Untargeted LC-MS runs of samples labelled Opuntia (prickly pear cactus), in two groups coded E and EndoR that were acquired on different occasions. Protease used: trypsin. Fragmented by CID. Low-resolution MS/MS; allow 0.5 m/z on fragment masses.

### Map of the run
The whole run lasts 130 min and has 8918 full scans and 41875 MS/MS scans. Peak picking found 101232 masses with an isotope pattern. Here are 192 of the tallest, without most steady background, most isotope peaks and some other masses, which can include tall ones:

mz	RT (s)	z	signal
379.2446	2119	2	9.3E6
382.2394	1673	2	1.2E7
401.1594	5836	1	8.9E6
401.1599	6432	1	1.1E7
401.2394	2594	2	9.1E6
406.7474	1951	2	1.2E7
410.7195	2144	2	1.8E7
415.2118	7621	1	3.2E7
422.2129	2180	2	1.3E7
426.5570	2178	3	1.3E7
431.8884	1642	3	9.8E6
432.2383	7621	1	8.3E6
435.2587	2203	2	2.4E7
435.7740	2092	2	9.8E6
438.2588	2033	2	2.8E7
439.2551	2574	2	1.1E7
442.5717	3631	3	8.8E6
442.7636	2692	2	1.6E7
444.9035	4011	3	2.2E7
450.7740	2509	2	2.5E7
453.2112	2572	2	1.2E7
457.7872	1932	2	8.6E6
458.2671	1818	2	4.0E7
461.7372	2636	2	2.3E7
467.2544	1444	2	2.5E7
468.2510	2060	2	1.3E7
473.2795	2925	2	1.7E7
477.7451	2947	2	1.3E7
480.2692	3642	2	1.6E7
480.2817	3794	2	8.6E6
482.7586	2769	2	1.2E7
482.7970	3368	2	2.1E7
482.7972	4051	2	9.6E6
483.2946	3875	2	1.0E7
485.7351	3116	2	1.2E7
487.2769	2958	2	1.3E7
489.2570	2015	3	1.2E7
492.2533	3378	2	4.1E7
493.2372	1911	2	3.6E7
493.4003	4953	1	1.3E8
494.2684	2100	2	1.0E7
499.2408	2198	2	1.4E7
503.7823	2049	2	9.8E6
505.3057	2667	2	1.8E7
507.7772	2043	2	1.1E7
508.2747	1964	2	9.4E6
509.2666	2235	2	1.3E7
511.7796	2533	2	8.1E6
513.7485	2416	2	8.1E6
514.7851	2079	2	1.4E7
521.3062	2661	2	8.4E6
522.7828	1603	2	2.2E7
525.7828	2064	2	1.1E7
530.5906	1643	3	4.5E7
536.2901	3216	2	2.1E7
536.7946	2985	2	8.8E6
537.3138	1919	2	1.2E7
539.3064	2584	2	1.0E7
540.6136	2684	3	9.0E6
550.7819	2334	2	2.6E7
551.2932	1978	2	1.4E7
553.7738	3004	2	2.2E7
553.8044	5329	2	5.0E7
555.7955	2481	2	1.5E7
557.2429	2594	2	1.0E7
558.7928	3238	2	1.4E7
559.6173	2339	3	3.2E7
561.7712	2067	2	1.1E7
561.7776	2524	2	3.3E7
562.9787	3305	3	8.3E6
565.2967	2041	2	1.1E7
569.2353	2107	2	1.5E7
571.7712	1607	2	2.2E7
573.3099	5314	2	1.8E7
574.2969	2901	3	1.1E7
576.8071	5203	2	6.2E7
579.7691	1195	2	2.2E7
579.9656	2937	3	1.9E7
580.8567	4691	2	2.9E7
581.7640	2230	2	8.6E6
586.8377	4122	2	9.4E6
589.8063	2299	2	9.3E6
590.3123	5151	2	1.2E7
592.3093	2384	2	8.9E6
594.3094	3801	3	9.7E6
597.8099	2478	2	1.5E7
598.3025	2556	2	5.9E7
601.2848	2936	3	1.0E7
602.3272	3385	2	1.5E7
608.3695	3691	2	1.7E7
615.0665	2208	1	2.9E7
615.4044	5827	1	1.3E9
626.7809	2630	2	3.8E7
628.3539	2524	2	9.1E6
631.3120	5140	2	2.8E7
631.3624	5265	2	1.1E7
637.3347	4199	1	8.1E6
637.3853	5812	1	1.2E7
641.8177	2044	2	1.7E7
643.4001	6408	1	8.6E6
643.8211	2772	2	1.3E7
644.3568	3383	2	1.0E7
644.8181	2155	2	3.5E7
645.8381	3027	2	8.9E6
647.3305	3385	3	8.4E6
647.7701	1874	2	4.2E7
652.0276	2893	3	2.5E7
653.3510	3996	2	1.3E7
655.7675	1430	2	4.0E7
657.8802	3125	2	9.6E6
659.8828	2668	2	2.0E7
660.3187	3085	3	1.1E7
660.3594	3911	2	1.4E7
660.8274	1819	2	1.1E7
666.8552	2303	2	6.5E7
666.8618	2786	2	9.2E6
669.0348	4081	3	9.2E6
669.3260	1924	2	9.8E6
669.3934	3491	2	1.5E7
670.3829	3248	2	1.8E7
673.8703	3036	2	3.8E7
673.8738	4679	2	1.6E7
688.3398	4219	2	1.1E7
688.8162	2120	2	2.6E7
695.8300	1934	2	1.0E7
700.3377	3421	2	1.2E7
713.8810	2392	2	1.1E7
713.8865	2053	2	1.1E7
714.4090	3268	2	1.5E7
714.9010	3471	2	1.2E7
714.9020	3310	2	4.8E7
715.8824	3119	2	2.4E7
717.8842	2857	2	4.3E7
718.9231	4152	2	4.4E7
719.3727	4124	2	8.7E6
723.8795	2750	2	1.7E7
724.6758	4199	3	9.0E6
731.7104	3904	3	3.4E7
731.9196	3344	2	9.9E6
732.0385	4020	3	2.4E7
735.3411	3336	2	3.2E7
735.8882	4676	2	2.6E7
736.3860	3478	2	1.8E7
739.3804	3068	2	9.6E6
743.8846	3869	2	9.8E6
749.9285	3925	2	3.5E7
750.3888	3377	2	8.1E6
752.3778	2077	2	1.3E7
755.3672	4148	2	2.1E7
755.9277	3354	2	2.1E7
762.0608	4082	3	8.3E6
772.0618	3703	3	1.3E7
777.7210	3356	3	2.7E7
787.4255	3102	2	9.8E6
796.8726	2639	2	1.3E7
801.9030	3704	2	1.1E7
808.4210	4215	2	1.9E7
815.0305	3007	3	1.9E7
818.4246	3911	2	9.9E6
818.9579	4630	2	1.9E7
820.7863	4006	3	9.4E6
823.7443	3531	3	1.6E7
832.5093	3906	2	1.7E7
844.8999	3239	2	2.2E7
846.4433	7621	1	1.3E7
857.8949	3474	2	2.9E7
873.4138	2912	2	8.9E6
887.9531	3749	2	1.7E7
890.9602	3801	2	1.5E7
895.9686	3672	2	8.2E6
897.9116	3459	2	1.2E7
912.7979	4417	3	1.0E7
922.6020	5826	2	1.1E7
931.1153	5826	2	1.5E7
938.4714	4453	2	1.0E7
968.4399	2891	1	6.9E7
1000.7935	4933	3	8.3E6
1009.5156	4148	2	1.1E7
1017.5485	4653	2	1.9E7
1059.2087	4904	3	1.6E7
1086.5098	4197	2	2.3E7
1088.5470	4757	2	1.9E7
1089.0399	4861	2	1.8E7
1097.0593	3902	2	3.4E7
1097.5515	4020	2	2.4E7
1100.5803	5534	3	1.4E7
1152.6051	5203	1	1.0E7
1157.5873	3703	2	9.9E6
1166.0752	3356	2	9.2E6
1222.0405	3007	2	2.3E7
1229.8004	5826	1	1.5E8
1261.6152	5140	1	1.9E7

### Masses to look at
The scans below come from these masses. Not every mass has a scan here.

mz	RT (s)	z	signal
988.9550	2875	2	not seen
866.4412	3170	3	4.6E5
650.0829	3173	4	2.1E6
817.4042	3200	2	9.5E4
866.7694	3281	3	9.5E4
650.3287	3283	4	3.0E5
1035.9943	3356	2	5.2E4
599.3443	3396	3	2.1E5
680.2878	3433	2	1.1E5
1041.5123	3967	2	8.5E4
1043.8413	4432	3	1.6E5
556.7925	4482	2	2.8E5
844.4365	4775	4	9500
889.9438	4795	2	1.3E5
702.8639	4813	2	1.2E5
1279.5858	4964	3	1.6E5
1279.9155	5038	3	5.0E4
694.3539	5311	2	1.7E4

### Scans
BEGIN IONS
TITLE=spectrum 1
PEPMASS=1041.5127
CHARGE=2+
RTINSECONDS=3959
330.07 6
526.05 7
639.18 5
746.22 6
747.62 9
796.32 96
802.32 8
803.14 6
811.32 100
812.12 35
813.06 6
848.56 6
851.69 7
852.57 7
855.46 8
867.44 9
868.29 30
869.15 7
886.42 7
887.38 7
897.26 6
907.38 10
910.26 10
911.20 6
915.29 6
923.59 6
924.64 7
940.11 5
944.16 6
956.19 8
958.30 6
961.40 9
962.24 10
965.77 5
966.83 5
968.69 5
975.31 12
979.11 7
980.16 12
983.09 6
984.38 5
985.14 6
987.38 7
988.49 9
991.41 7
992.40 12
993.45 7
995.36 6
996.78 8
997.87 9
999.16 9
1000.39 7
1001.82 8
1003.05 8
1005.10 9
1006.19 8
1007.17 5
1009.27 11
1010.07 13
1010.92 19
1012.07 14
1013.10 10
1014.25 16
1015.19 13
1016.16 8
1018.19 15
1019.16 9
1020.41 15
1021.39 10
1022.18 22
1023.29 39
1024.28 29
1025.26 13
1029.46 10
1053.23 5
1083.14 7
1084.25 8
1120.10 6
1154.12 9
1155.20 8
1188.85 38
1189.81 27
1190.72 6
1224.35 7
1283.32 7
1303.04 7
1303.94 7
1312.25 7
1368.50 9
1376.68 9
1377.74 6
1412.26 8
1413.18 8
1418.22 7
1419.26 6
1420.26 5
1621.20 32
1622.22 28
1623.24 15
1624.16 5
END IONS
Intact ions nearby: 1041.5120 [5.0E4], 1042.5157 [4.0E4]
Assignment: FSLLPNQQAADEELSTYR
Assignment confidence: 0.65
Other candidates: none close
Peaks accounted for: 639.18 is y5 | 897.26 is y7 | 811.32 is y14²⁺ | 868.29 is y15²⁺ | 924.64 is y16²⁺ | 995.36 is y8-NH3 | 330.07 is b3-H2O

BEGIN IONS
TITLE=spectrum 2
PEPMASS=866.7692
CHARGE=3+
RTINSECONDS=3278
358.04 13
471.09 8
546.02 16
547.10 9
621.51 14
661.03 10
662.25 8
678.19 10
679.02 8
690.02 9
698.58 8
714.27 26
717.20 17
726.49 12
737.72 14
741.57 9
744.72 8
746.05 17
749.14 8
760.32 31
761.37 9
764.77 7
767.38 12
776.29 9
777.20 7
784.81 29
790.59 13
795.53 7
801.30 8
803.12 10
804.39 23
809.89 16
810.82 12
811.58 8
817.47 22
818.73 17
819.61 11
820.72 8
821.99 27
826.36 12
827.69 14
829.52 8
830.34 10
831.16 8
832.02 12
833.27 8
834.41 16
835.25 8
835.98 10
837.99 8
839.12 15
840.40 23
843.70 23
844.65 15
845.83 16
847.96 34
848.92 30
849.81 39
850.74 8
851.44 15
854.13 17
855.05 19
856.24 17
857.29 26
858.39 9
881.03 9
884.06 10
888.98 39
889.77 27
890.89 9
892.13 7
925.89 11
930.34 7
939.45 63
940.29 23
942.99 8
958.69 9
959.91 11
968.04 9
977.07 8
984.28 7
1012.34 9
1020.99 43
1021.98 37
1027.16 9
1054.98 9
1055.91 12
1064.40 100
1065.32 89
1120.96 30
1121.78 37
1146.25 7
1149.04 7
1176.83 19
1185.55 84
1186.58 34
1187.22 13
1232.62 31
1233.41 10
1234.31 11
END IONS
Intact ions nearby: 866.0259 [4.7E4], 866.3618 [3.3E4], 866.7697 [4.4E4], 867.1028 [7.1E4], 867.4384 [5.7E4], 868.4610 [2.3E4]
Assignment: VEELSYTGSYLDIEKPIN[Deamidated]AGDRK
Assignment confidence: 0.95
Other candidates: none close
Peaks accounted for: 621.51 is y11²⁺ | 888.98 is y16²⁺ | 939.45 is y17²⁺ | 1020.99 is y18²⁺ | 1064.40 is y19²⁺ | 1120.96 is y20²⁺ | 1185.55 is y21²⁺ | 358.04 is b3 | 471.09 is b4 | 1027.16 is b18²⁺ | 804.39 is b7-H2O

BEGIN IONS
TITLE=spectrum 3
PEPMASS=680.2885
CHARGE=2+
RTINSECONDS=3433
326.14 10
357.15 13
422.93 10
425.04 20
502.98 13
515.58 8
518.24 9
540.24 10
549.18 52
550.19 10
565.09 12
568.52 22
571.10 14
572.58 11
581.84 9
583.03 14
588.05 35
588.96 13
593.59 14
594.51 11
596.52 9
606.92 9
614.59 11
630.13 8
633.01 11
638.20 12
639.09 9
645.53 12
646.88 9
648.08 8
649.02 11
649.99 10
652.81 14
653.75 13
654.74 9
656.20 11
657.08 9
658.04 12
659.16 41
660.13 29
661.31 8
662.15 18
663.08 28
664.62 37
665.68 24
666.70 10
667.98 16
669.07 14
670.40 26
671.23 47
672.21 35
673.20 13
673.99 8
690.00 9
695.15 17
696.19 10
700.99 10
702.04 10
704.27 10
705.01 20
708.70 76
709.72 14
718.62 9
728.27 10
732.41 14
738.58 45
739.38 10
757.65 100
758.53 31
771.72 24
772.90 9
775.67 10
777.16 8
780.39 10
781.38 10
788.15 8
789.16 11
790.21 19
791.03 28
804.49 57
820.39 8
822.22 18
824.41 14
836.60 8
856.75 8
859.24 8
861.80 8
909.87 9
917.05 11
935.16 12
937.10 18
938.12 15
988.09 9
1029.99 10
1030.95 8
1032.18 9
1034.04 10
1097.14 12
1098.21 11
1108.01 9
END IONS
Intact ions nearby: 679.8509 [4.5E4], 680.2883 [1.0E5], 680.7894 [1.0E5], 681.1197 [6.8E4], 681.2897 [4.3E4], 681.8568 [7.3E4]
Assignment: FDC[Carbamidomethyl]DYAYVLGH
Assignment confidence: 0.99
Other candidates: none close
Peaks accounted for: 326.14 is y3 | 425.04 is y4 | 588.05 is y5 | 659.16 is y6 | 822.22 is y7 | 549.18 is y9²⁺ | 422.93 is b3 | 700.99 is b5 | 935.16 is b7 | 671.23 is prec-H2O²⁺ | 588.96 is y5 M+1

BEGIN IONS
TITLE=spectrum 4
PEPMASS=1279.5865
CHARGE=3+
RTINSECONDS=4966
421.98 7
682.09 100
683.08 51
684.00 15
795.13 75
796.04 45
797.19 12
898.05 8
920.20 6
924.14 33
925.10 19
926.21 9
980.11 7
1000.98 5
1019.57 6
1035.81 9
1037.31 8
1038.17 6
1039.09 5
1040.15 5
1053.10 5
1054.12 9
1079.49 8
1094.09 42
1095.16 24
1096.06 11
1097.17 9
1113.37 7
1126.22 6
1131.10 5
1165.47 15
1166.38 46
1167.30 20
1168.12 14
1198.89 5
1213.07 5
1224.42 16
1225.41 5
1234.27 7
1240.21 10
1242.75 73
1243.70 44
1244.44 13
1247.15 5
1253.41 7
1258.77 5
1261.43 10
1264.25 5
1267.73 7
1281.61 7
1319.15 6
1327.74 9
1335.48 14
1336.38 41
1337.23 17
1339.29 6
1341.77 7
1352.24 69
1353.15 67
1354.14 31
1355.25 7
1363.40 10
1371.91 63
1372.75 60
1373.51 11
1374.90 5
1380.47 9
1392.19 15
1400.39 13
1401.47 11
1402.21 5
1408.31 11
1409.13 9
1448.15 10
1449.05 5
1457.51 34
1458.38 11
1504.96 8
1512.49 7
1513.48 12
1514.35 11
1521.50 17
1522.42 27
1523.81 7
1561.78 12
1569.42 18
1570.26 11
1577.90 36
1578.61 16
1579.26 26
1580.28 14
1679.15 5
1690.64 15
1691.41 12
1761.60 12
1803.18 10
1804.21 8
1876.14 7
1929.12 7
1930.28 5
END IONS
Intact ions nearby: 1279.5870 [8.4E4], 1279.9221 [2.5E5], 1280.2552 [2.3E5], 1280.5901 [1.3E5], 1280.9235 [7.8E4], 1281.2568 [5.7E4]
Assignment: LIGPNGEENEIDAPDDSYILDSAENAGLELPYSC[Carbamidomethyl]R
Assignment confidence: 0.99
Other candidates: none close
Peaks accounted for: 421.98 is y3 | 682.09 is y5 | 795.13 is y6 | 1037.31 is y8 | 1094.09 is y9 | 1165.47 is y10 | 1408.31 is y12 | 1035.81 is y18²⁺ | 1079.49 is y19²⁺ | 1242.75 is y22²⁺ | 1578.61 is y28²⁺ | 1053.10 is b10 | 1166.38 is b11 | 1352.24 is b13 | 1371.91 is b26²⁺ | 1400.39 is b27²⁺ | 1521.50 is b29²⁺ | 1577.90 is b30²⁺ | 1261.43 is y11-H2O | 1504.96 is y27-H2O²⁺ | 1264.25 is b12-NH3 | 1512.49 is b29-H2O²⁺ | 1253.41 is a12 | 924.14 is y7 or b9 | 1336.38 is b25²⁺ or y24²⁺ | 1448.15 is b28-H2O²⁺ or y26-H2O²⁺ | 1457.51 is y26²⁺ or b28²⁺ | 683.08 is y5 M+1 | 796.04 is y6 M+1 | 1038.17 is y8 M+1 | 1095.16 is y9 M+1 | 1167.30 is b11 M+1 | 1353.15 is b13 M+1 | 1409.13 is y12 M+1

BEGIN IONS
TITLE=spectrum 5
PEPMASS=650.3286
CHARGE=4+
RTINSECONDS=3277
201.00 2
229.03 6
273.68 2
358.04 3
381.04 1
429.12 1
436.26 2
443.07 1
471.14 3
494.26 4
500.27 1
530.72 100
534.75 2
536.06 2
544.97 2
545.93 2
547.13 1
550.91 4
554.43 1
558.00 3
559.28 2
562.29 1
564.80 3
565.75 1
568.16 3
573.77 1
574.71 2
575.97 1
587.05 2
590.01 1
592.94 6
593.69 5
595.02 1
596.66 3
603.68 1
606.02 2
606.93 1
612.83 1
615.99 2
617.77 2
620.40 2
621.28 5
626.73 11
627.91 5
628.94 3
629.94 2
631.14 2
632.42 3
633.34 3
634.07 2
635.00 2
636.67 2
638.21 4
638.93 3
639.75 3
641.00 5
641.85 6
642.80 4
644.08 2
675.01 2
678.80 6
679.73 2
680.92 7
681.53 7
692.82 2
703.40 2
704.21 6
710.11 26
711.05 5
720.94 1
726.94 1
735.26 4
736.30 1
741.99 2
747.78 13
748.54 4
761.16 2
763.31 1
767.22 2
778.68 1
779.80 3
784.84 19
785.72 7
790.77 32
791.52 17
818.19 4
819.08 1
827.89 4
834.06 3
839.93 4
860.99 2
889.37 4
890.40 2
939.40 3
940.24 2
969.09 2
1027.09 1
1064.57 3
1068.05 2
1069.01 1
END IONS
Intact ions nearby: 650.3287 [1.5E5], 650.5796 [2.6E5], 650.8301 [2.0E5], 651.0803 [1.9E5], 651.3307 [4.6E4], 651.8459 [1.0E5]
The same neutral mass as scan 2, at another charge and at about the same time. Shared peaks include that scan's b3, b4 and y19²⁺.
Assignment: VEELSYTGSYLDIEKPIN[Deamidated]AGDRK
Assignment confidence: 0.95
Other candidates: none close
Peaks accounted for: 626.73 is y17³⁺ | 1064.57 is y19²⁺ | 710.11 is y19³⁺ | 747.78 is y20³⁺ | 790.77 is y21³⁺ | 229.03 is b2 | 358.04 is b3 | 471.14 is b4 | 784.84 is y21-H2O³⁺ | 791.52 is b14-H2O²⁺

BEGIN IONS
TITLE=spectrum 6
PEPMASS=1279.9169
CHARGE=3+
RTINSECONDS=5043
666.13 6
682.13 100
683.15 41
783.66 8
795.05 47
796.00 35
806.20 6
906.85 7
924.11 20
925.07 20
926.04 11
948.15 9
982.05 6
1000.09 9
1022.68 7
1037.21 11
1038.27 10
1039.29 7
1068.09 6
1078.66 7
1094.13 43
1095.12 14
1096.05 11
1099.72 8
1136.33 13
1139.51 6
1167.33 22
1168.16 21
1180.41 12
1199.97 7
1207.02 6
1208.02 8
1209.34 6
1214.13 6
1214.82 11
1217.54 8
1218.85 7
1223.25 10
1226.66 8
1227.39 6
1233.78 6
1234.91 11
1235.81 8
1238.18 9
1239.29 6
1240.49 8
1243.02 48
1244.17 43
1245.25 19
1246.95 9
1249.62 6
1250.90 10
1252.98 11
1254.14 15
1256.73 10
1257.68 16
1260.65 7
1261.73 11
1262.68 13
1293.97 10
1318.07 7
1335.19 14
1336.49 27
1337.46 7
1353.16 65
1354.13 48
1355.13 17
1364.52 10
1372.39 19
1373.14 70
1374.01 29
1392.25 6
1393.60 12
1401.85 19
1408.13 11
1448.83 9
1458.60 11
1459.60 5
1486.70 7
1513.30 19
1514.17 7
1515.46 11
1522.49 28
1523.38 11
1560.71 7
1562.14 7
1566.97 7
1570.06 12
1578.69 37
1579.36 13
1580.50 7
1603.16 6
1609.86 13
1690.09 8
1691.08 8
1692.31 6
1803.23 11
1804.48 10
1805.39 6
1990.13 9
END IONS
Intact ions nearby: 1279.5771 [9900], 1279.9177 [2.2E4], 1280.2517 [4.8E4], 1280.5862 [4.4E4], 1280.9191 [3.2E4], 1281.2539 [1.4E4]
Assignment: LIGPN[Deamidated]GEENEIDAPDDSYILDSAENAGLELPYSC[Carbamidomethyl]R
Assignment confidence: 0.35
Other candidates: LIGPNGEEN[Deamidated]EIDAPDDSYILDSAENAGLELPYSC[Carbamidomethyl]R (confidence 0.35)
Peaks accounted for, assuming the first: 795.05 is y6 | 924.11 is y7 | 1037.21 is y8 | 1094.13 is y9 | 1243.02 is y22²⁺ | 925.07 is b9 | 1167.33 is b11 | 1353.16 is b13 | 1078.66 is b20²⁺ | 1136.33 is b21²⁺ | 1372.39 is b26²⁺ | 1233.78 is y22-H2O²⁺ | 682.13 is y5 or b7 | 1578.69 is y28²⁺ or b30²⁺ | 926.04 is b9 M+1 | 1095.12 is y9 M+1 | 1354.13 is b13 M+1

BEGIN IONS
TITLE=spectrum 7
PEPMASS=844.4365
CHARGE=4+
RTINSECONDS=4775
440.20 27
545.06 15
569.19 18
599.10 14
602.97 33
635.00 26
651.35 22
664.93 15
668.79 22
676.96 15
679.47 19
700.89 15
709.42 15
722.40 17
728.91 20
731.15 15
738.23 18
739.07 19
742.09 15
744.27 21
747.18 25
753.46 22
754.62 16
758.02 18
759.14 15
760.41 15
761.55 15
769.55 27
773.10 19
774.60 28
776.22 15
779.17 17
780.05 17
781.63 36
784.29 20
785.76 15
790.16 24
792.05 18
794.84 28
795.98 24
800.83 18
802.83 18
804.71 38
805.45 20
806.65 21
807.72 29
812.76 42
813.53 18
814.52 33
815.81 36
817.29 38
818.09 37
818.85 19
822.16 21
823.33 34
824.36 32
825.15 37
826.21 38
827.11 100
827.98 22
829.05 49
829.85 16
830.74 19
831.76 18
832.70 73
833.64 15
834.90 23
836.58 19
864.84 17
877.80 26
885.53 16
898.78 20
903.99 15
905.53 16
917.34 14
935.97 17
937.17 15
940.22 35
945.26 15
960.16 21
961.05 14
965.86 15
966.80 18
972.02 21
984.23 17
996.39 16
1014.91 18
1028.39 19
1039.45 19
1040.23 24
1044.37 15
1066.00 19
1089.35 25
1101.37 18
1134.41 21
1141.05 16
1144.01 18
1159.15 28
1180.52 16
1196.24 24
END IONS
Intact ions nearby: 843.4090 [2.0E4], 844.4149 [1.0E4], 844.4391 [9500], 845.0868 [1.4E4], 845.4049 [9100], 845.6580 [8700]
Assignment: no confident match

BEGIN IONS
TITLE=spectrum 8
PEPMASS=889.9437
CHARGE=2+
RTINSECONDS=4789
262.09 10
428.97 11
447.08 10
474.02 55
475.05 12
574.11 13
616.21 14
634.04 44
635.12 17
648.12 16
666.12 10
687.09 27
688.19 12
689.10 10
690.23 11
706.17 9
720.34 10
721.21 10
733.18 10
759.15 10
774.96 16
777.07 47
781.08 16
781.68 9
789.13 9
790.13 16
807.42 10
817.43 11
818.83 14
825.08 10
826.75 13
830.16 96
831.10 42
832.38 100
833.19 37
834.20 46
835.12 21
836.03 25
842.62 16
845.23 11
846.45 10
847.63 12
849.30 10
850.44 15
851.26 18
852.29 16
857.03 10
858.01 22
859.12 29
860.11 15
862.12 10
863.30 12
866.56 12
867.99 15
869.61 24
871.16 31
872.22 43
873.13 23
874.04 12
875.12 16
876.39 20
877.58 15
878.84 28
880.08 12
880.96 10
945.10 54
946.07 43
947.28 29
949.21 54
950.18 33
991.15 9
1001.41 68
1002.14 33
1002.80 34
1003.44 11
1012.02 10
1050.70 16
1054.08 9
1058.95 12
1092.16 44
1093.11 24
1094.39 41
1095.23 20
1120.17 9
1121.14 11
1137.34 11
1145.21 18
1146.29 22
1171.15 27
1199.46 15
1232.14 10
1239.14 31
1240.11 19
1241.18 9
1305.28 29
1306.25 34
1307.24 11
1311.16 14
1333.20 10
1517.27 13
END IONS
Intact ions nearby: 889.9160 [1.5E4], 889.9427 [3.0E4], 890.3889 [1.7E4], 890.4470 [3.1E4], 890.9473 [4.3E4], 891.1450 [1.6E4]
Assignment: ILIEAFFDPVC[Carbamidomethyl]PDSR
Assignment confidence: 0.99
Other candidates: none close
Peaks accounted for: 474.02 is y4 | 634.04 is y5 | 733.18 is y6 | 830.16 is y7 | 945.10 is y8 | 1092.16 is y9 | 1239.14 is y10 | 777.07 is y13²⁺ | 687.09 is b6 | 834.20 is b7 | 949.21 is b8 | 475.05 is y4 M+1 | 635.12 is y5 M+1 | 688.19 is b6 M+1 | 831.10 is y7 M+1 | 835.12 is b7 M+1 | 950.18 is b8 M+1 | 1093.11 is y9 M+1 | 1240.11 is y10 M+1

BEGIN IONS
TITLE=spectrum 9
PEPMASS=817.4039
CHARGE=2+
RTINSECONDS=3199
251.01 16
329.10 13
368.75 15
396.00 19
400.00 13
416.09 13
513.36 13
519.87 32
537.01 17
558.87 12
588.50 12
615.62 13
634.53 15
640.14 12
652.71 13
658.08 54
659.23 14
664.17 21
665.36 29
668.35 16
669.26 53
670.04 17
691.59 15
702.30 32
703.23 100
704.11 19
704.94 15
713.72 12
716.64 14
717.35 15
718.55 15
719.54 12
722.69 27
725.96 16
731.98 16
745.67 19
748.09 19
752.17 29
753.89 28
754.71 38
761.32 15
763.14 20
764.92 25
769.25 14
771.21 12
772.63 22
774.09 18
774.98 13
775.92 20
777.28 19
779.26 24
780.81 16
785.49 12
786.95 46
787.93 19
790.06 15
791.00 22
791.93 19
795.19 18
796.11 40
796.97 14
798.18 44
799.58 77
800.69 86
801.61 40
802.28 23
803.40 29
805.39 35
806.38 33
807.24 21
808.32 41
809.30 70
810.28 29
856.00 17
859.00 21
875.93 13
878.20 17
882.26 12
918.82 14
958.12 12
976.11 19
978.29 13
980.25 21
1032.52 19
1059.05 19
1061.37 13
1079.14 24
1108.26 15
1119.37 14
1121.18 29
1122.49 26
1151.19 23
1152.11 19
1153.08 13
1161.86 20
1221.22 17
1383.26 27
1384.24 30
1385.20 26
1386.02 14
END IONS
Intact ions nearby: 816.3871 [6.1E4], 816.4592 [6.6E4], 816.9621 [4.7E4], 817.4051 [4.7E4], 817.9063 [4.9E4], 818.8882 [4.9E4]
Assignment: no peptide assigned

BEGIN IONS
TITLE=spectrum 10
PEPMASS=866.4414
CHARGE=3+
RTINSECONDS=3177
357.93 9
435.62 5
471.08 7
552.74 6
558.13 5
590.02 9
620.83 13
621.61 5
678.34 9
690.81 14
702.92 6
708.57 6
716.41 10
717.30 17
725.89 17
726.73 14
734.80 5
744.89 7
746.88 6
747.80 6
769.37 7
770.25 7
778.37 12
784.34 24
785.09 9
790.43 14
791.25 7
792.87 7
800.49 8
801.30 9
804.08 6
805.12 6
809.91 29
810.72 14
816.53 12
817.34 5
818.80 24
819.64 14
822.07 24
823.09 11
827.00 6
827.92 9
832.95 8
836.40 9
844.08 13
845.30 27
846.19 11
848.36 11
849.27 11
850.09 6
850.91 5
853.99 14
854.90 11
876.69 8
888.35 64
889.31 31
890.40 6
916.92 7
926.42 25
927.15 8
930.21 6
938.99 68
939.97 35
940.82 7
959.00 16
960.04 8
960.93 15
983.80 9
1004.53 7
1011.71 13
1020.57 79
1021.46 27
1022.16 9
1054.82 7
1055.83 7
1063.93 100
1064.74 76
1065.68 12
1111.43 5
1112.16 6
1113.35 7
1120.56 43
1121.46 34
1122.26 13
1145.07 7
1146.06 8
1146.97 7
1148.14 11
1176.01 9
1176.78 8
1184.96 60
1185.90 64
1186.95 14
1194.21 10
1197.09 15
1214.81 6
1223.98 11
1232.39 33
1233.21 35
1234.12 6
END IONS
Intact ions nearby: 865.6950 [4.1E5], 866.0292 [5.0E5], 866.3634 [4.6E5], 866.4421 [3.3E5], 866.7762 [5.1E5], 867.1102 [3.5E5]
Relative to scan 2, this peptide measures about 0.98 Da lighter. Recurring here: scan 2's y17²⁺, y18²⁺, y19²⁺ and y20²⁺.
Assignment: VEELSYTGSYLDIEKPINAGDRK
Assignment confidence: 0.99
Other candidates: none close
Peaks accounted for: 620.83 is y11²⁺ | 678.34 is y12²⁺ | 816.53 is y14²⁺ | 888.35 is y16²⁺ | 938.99 is y17²⁺ | 1020.57 is y18²⁺ | 1063.93 is y19²⁺ | 1120.56 is y20²⁺ | 1184.96 is y21²⁺ | 558.13 is b5 | 800.49 is b14²⁺ | 1148.14 is b21²⁺

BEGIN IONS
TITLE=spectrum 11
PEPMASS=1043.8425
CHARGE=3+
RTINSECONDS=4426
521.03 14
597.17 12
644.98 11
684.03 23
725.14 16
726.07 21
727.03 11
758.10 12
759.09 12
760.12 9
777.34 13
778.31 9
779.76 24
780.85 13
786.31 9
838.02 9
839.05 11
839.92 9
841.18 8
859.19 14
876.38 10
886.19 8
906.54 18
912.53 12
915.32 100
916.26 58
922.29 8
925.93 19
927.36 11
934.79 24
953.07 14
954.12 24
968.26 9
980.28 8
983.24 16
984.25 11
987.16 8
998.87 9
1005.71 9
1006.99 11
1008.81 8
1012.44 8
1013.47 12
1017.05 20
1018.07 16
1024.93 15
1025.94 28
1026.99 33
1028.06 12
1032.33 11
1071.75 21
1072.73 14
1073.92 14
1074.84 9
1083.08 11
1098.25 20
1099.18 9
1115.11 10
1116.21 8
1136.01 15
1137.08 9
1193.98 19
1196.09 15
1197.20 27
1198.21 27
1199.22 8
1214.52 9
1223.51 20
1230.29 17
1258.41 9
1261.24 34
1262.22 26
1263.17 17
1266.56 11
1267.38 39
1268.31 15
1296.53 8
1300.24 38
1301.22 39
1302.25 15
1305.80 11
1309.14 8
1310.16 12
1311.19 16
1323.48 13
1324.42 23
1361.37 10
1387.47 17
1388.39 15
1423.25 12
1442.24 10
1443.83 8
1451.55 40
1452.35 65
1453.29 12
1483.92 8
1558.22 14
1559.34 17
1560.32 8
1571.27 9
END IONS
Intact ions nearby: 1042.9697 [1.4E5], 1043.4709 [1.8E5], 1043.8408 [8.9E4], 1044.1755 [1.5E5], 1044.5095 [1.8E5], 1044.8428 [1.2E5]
Assignment: NIGAQIFDKPSEPSSPTVYDWLYSGETK
Assignment confidence: 0.99
Other candidates: none close
Peaks accounted for: 521.03 is y5 | 684.03 is y6 | 983.24 is y8 | 1098.25 is y9 | 1261.24 is y10 | 915.32 is y16²⁺ | 1071.75 is y19²⁺ | 1136.01 is y20²⁺ | 1267.38 is y22²⁺ | 1323.48 is y23²⁺ | 1387.47 is y24²⁺ | 1423.25 is y25²⁺ | 1451.55 is y26²⁺ | 597.17 is b6 | 859.19 is b8 | 987.16 is b9 | 1300.24 is b12 | 786.31 is b15²⁺ | 934.79 is b18²⁺ | 1073.92 is b20²⁺ | 1223.51 is b22²⁺ | 841.18 is b8-H2O | 984.25 is y8 M+1 | 1099.18 is y9 M+1 | 1262.22 is y10 M+1 | 1301.22 is b12 M+1

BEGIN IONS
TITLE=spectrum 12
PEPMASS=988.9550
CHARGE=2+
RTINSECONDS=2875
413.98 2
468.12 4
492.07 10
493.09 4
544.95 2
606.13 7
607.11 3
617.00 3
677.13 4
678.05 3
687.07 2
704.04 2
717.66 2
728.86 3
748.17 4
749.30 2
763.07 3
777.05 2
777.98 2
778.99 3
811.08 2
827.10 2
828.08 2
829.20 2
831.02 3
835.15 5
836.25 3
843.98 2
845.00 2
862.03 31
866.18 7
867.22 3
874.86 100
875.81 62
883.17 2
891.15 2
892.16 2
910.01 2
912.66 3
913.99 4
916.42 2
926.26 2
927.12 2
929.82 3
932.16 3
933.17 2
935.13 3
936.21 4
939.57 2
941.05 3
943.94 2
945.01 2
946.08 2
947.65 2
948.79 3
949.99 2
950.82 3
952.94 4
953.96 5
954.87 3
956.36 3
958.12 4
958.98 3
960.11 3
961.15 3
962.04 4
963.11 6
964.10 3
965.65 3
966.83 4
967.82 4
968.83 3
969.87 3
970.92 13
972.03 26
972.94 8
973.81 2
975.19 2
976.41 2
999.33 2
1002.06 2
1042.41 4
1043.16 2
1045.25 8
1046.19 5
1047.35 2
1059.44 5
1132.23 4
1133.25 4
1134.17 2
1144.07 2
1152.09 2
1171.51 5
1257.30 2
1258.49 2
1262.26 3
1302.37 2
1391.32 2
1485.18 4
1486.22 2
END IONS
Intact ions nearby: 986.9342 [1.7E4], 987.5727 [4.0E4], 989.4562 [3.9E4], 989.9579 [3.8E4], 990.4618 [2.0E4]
Assignment: EVPC[Carbamidomethyl]TEESPLSAANPYGR
Assignment confidence: 0.90
Other candidates: EVPC[Carbamidomethyl]TEESPISAANPYGR (confidence 0.10)
Peaks accounted for, assuming the first: 492.07 is y4 | 606.13 is y5 | 677.13 is y6 | 748.17 is y7 | 835.15 is y8 | 1045.25 is y10 | 874.86 is y16²⁺ | 932.16 is b8 | 493.09 is y4 M+1 | 749.30 is y7 M+1 | 836.25 is y8 M+1 | 933.17 is b8 M+1 | 1046.19 is y10 M+1

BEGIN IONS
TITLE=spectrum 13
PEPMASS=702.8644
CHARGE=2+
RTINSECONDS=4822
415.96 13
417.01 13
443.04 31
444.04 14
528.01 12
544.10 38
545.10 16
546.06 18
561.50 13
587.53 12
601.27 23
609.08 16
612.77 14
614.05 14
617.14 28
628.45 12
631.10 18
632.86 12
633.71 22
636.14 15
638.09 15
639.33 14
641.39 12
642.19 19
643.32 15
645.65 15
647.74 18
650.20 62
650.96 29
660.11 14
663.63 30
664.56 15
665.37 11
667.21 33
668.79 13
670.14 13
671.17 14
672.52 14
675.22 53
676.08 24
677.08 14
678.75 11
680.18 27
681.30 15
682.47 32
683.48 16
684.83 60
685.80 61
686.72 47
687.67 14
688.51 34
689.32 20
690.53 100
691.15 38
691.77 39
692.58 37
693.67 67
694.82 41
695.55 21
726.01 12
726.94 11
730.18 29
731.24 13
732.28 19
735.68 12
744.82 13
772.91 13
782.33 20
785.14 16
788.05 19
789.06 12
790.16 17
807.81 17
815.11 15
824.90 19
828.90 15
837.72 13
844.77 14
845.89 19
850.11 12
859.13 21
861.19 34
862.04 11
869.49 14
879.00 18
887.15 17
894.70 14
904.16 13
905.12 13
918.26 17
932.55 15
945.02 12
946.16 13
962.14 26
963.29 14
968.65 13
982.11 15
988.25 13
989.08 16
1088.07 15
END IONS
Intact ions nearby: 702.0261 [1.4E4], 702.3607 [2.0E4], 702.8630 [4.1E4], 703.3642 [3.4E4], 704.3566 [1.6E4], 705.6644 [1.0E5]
Assignment: FGIVEALMTTVHS
Assignment confidence: 0.95
Other candidates: none close
Peaks accounted for: 443.04 is y4 | 544.10 is y5 | 675.22 is y6 | 859.13 is y8 | 988.25 is y9 | 546.06 is b5 | 617.14 is b6 | 730.18 is b7 | 861.19 is b8 | 650.20 is b12²⁺ | 528.01 is b5-H2O | 693.67 is prec-H2O²⁺ | 545.10 is y5 M+1 | 676.08 is y6 M+1 | 731.24 is b7 M+1 | 862.04 is b8 M+1

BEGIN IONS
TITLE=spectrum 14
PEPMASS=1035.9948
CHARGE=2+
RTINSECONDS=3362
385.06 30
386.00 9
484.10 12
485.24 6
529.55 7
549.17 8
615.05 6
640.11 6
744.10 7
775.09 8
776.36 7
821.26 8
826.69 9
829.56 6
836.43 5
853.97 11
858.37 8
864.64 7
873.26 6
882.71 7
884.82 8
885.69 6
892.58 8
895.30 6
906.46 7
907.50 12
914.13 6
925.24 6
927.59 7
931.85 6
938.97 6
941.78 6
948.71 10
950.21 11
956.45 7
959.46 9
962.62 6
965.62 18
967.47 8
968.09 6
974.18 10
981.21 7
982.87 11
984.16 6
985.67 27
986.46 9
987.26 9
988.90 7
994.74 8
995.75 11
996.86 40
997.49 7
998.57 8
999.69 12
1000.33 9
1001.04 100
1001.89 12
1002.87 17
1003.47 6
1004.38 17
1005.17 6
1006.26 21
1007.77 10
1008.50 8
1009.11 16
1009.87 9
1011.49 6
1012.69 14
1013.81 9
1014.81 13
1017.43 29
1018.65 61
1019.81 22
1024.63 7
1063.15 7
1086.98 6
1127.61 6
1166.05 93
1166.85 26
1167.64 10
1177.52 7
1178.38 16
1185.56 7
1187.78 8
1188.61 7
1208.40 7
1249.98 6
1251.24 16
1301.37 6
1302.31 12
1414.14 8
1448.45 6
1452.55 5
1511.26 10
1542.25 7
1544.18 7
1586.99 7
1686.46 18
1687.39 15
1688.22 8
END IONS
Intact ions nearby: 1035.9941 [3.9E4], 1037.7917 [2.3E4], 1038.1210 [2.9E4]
Assignment: TQVTVEYYNDDGAMVPIR
Assignment confidence: 0.90
Other candidates: none close
Peaks accounted for: 385.06 is y3 | 484.10 is y4 | 615.05 is y5 | 858.37 is y8 | 821.26 is b7 | 984.16 is b8 | 1686.46 is b15 | 640.11 is b6-H2O | 967.47 is b8-NH3 | 386.00 is y3 M+1 | 1687.39 is b15 M+1

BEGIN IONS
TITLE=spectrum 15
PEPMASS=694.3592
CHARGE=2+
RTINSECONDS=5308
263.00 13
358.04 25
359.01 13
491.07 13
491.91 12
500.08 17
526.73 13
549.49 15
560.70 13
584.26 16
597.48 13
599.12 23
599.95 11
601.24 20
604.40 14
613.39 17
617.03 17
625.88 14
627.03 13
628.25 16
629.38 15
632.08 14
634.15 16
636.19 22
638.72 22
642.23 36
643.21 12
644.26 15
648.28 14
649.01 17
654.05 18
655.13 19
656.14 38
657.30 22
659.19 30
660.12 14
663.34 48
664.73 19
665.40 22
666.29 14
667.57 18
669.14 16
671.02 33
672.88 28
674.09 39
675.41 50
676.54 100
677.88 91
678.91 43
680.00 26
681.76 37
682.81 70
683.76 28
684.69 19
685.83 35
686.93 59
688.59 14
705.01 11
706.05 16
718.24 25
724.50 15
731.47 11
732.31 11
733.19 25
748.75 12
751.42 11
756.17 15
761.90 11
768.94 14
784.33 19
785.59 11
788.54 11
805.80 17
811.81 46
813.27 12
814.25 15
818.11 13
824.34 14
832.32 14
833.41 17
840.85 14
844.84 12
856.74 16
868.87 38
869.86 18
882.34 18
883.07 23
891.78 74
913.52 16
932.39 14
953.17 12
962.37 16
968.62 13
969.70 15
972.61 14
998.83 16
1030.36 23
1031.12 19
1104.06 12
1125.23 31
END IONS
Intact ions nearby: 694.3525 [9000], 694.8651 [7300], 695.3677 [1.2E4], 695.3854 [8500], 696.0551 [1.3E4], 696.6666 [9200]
Assignment: not identified

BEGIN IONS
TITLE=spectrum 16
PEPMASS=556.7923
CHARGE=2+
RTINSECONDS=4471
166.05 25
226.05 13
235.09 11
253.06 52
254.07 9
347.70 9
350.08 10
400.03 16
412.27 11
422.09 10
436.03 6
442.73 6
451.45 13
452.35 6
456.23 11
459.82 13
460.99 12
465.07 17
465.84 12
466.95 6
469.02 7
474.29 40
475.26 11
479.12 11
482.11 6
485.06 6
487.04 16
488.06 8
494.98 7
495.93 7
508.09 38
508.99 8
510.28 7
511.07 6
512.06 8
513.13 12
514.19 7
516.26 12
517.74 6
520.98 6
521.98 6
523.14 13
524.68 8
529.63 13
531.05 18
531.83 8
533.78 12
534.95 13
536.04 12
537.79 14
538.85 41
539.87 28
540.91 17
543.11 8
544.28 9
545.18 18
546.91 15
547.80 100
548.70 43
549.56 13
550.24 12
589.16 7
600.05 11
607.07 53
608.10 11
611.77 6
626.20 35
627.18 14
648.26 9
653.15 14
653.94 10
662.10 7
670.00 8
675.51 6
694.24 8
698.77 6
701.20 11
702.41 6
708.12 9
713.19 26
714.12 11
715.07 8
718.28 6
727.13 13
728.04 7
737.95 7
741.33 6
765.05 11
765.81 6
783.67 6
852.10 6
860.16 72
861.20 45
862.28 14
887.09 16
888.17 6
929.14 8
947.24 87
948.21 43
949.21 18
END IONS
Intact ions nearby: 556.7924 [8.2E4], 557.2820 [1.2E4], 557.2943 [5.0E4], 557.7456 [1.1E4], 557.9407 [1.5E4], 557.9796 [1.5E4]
Assignment: KPWTLSFSF
Assignment confidence: 0.99
Other candidates: none close
Peaks accounted for: 166.05 is y1 | 253.06 is y2 | 400.03 is y3 | 487.04 is y4 | 600.05 is y5 | 701.20 is y6 | 887.09 is y7 | 226.05 is b2 | 412.27 is b3 | 513.13 is b4 | 626.20 is b5 | 713.19 is b6 | 860.16 is b7 | 947.24 is b8 | 474.29 is b8²⁺ | 469.02 is y4-H2O | 494.98 is b4-H2O | 547.80 is prec-H2O²⁺ | 627.18 is b5 M+1 | 714.12 is b6 M+1 | 861.20 is b7 M+1 | 888.17 is y7 M+1 | 948.21 is b8 M+1

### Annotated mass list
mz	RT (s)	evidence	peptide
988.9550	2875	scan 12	EVPC[Carbamidomethyl]TEESPLSAANPYGR
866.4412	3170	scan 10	VEELSYTGSYLDIEKPINAGDRK
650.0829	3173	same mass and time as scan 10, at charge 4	VEELSYTGSYLDIEKPINAGDRK
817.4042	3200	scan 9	no label
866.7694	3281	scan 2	VEELSYTGSYLDIEKPIN[Deamidated]AGDRK
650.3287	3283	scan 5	VEELSYTGSYLDIEKPIN[Deamidated]AGDRK
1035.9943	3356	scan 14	TQVTVEYYNDDGAMVPIR
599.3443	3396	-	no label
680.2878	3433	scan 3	FDC[Carbamidomethyl]DYAYVLGH
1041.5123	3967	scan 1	FSLLPNQQAADEELSTYR (uncertain)
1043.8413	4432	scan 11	NIGAQIFDKPSEPSSPTVYDWLYSGETK
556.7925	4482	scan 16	KPWTLSFSF
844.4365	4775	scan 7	no label
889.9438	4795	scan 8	ILIEAFFDPVC[Carbamidomethyl]PDSR
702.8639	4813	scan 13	FGIVEALMTTVHS
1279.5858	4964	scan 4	LIGPNGEENEIDAPDDSYILDSAENAGLELPYSC[Carbamidomethyl]R
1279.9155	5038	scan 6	LIGPN[Deamidated]GEENEIDAPDDSYILDSAENAGLELPYSC[Carbamidomethyl]R (only a guess)
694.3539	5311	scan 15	no label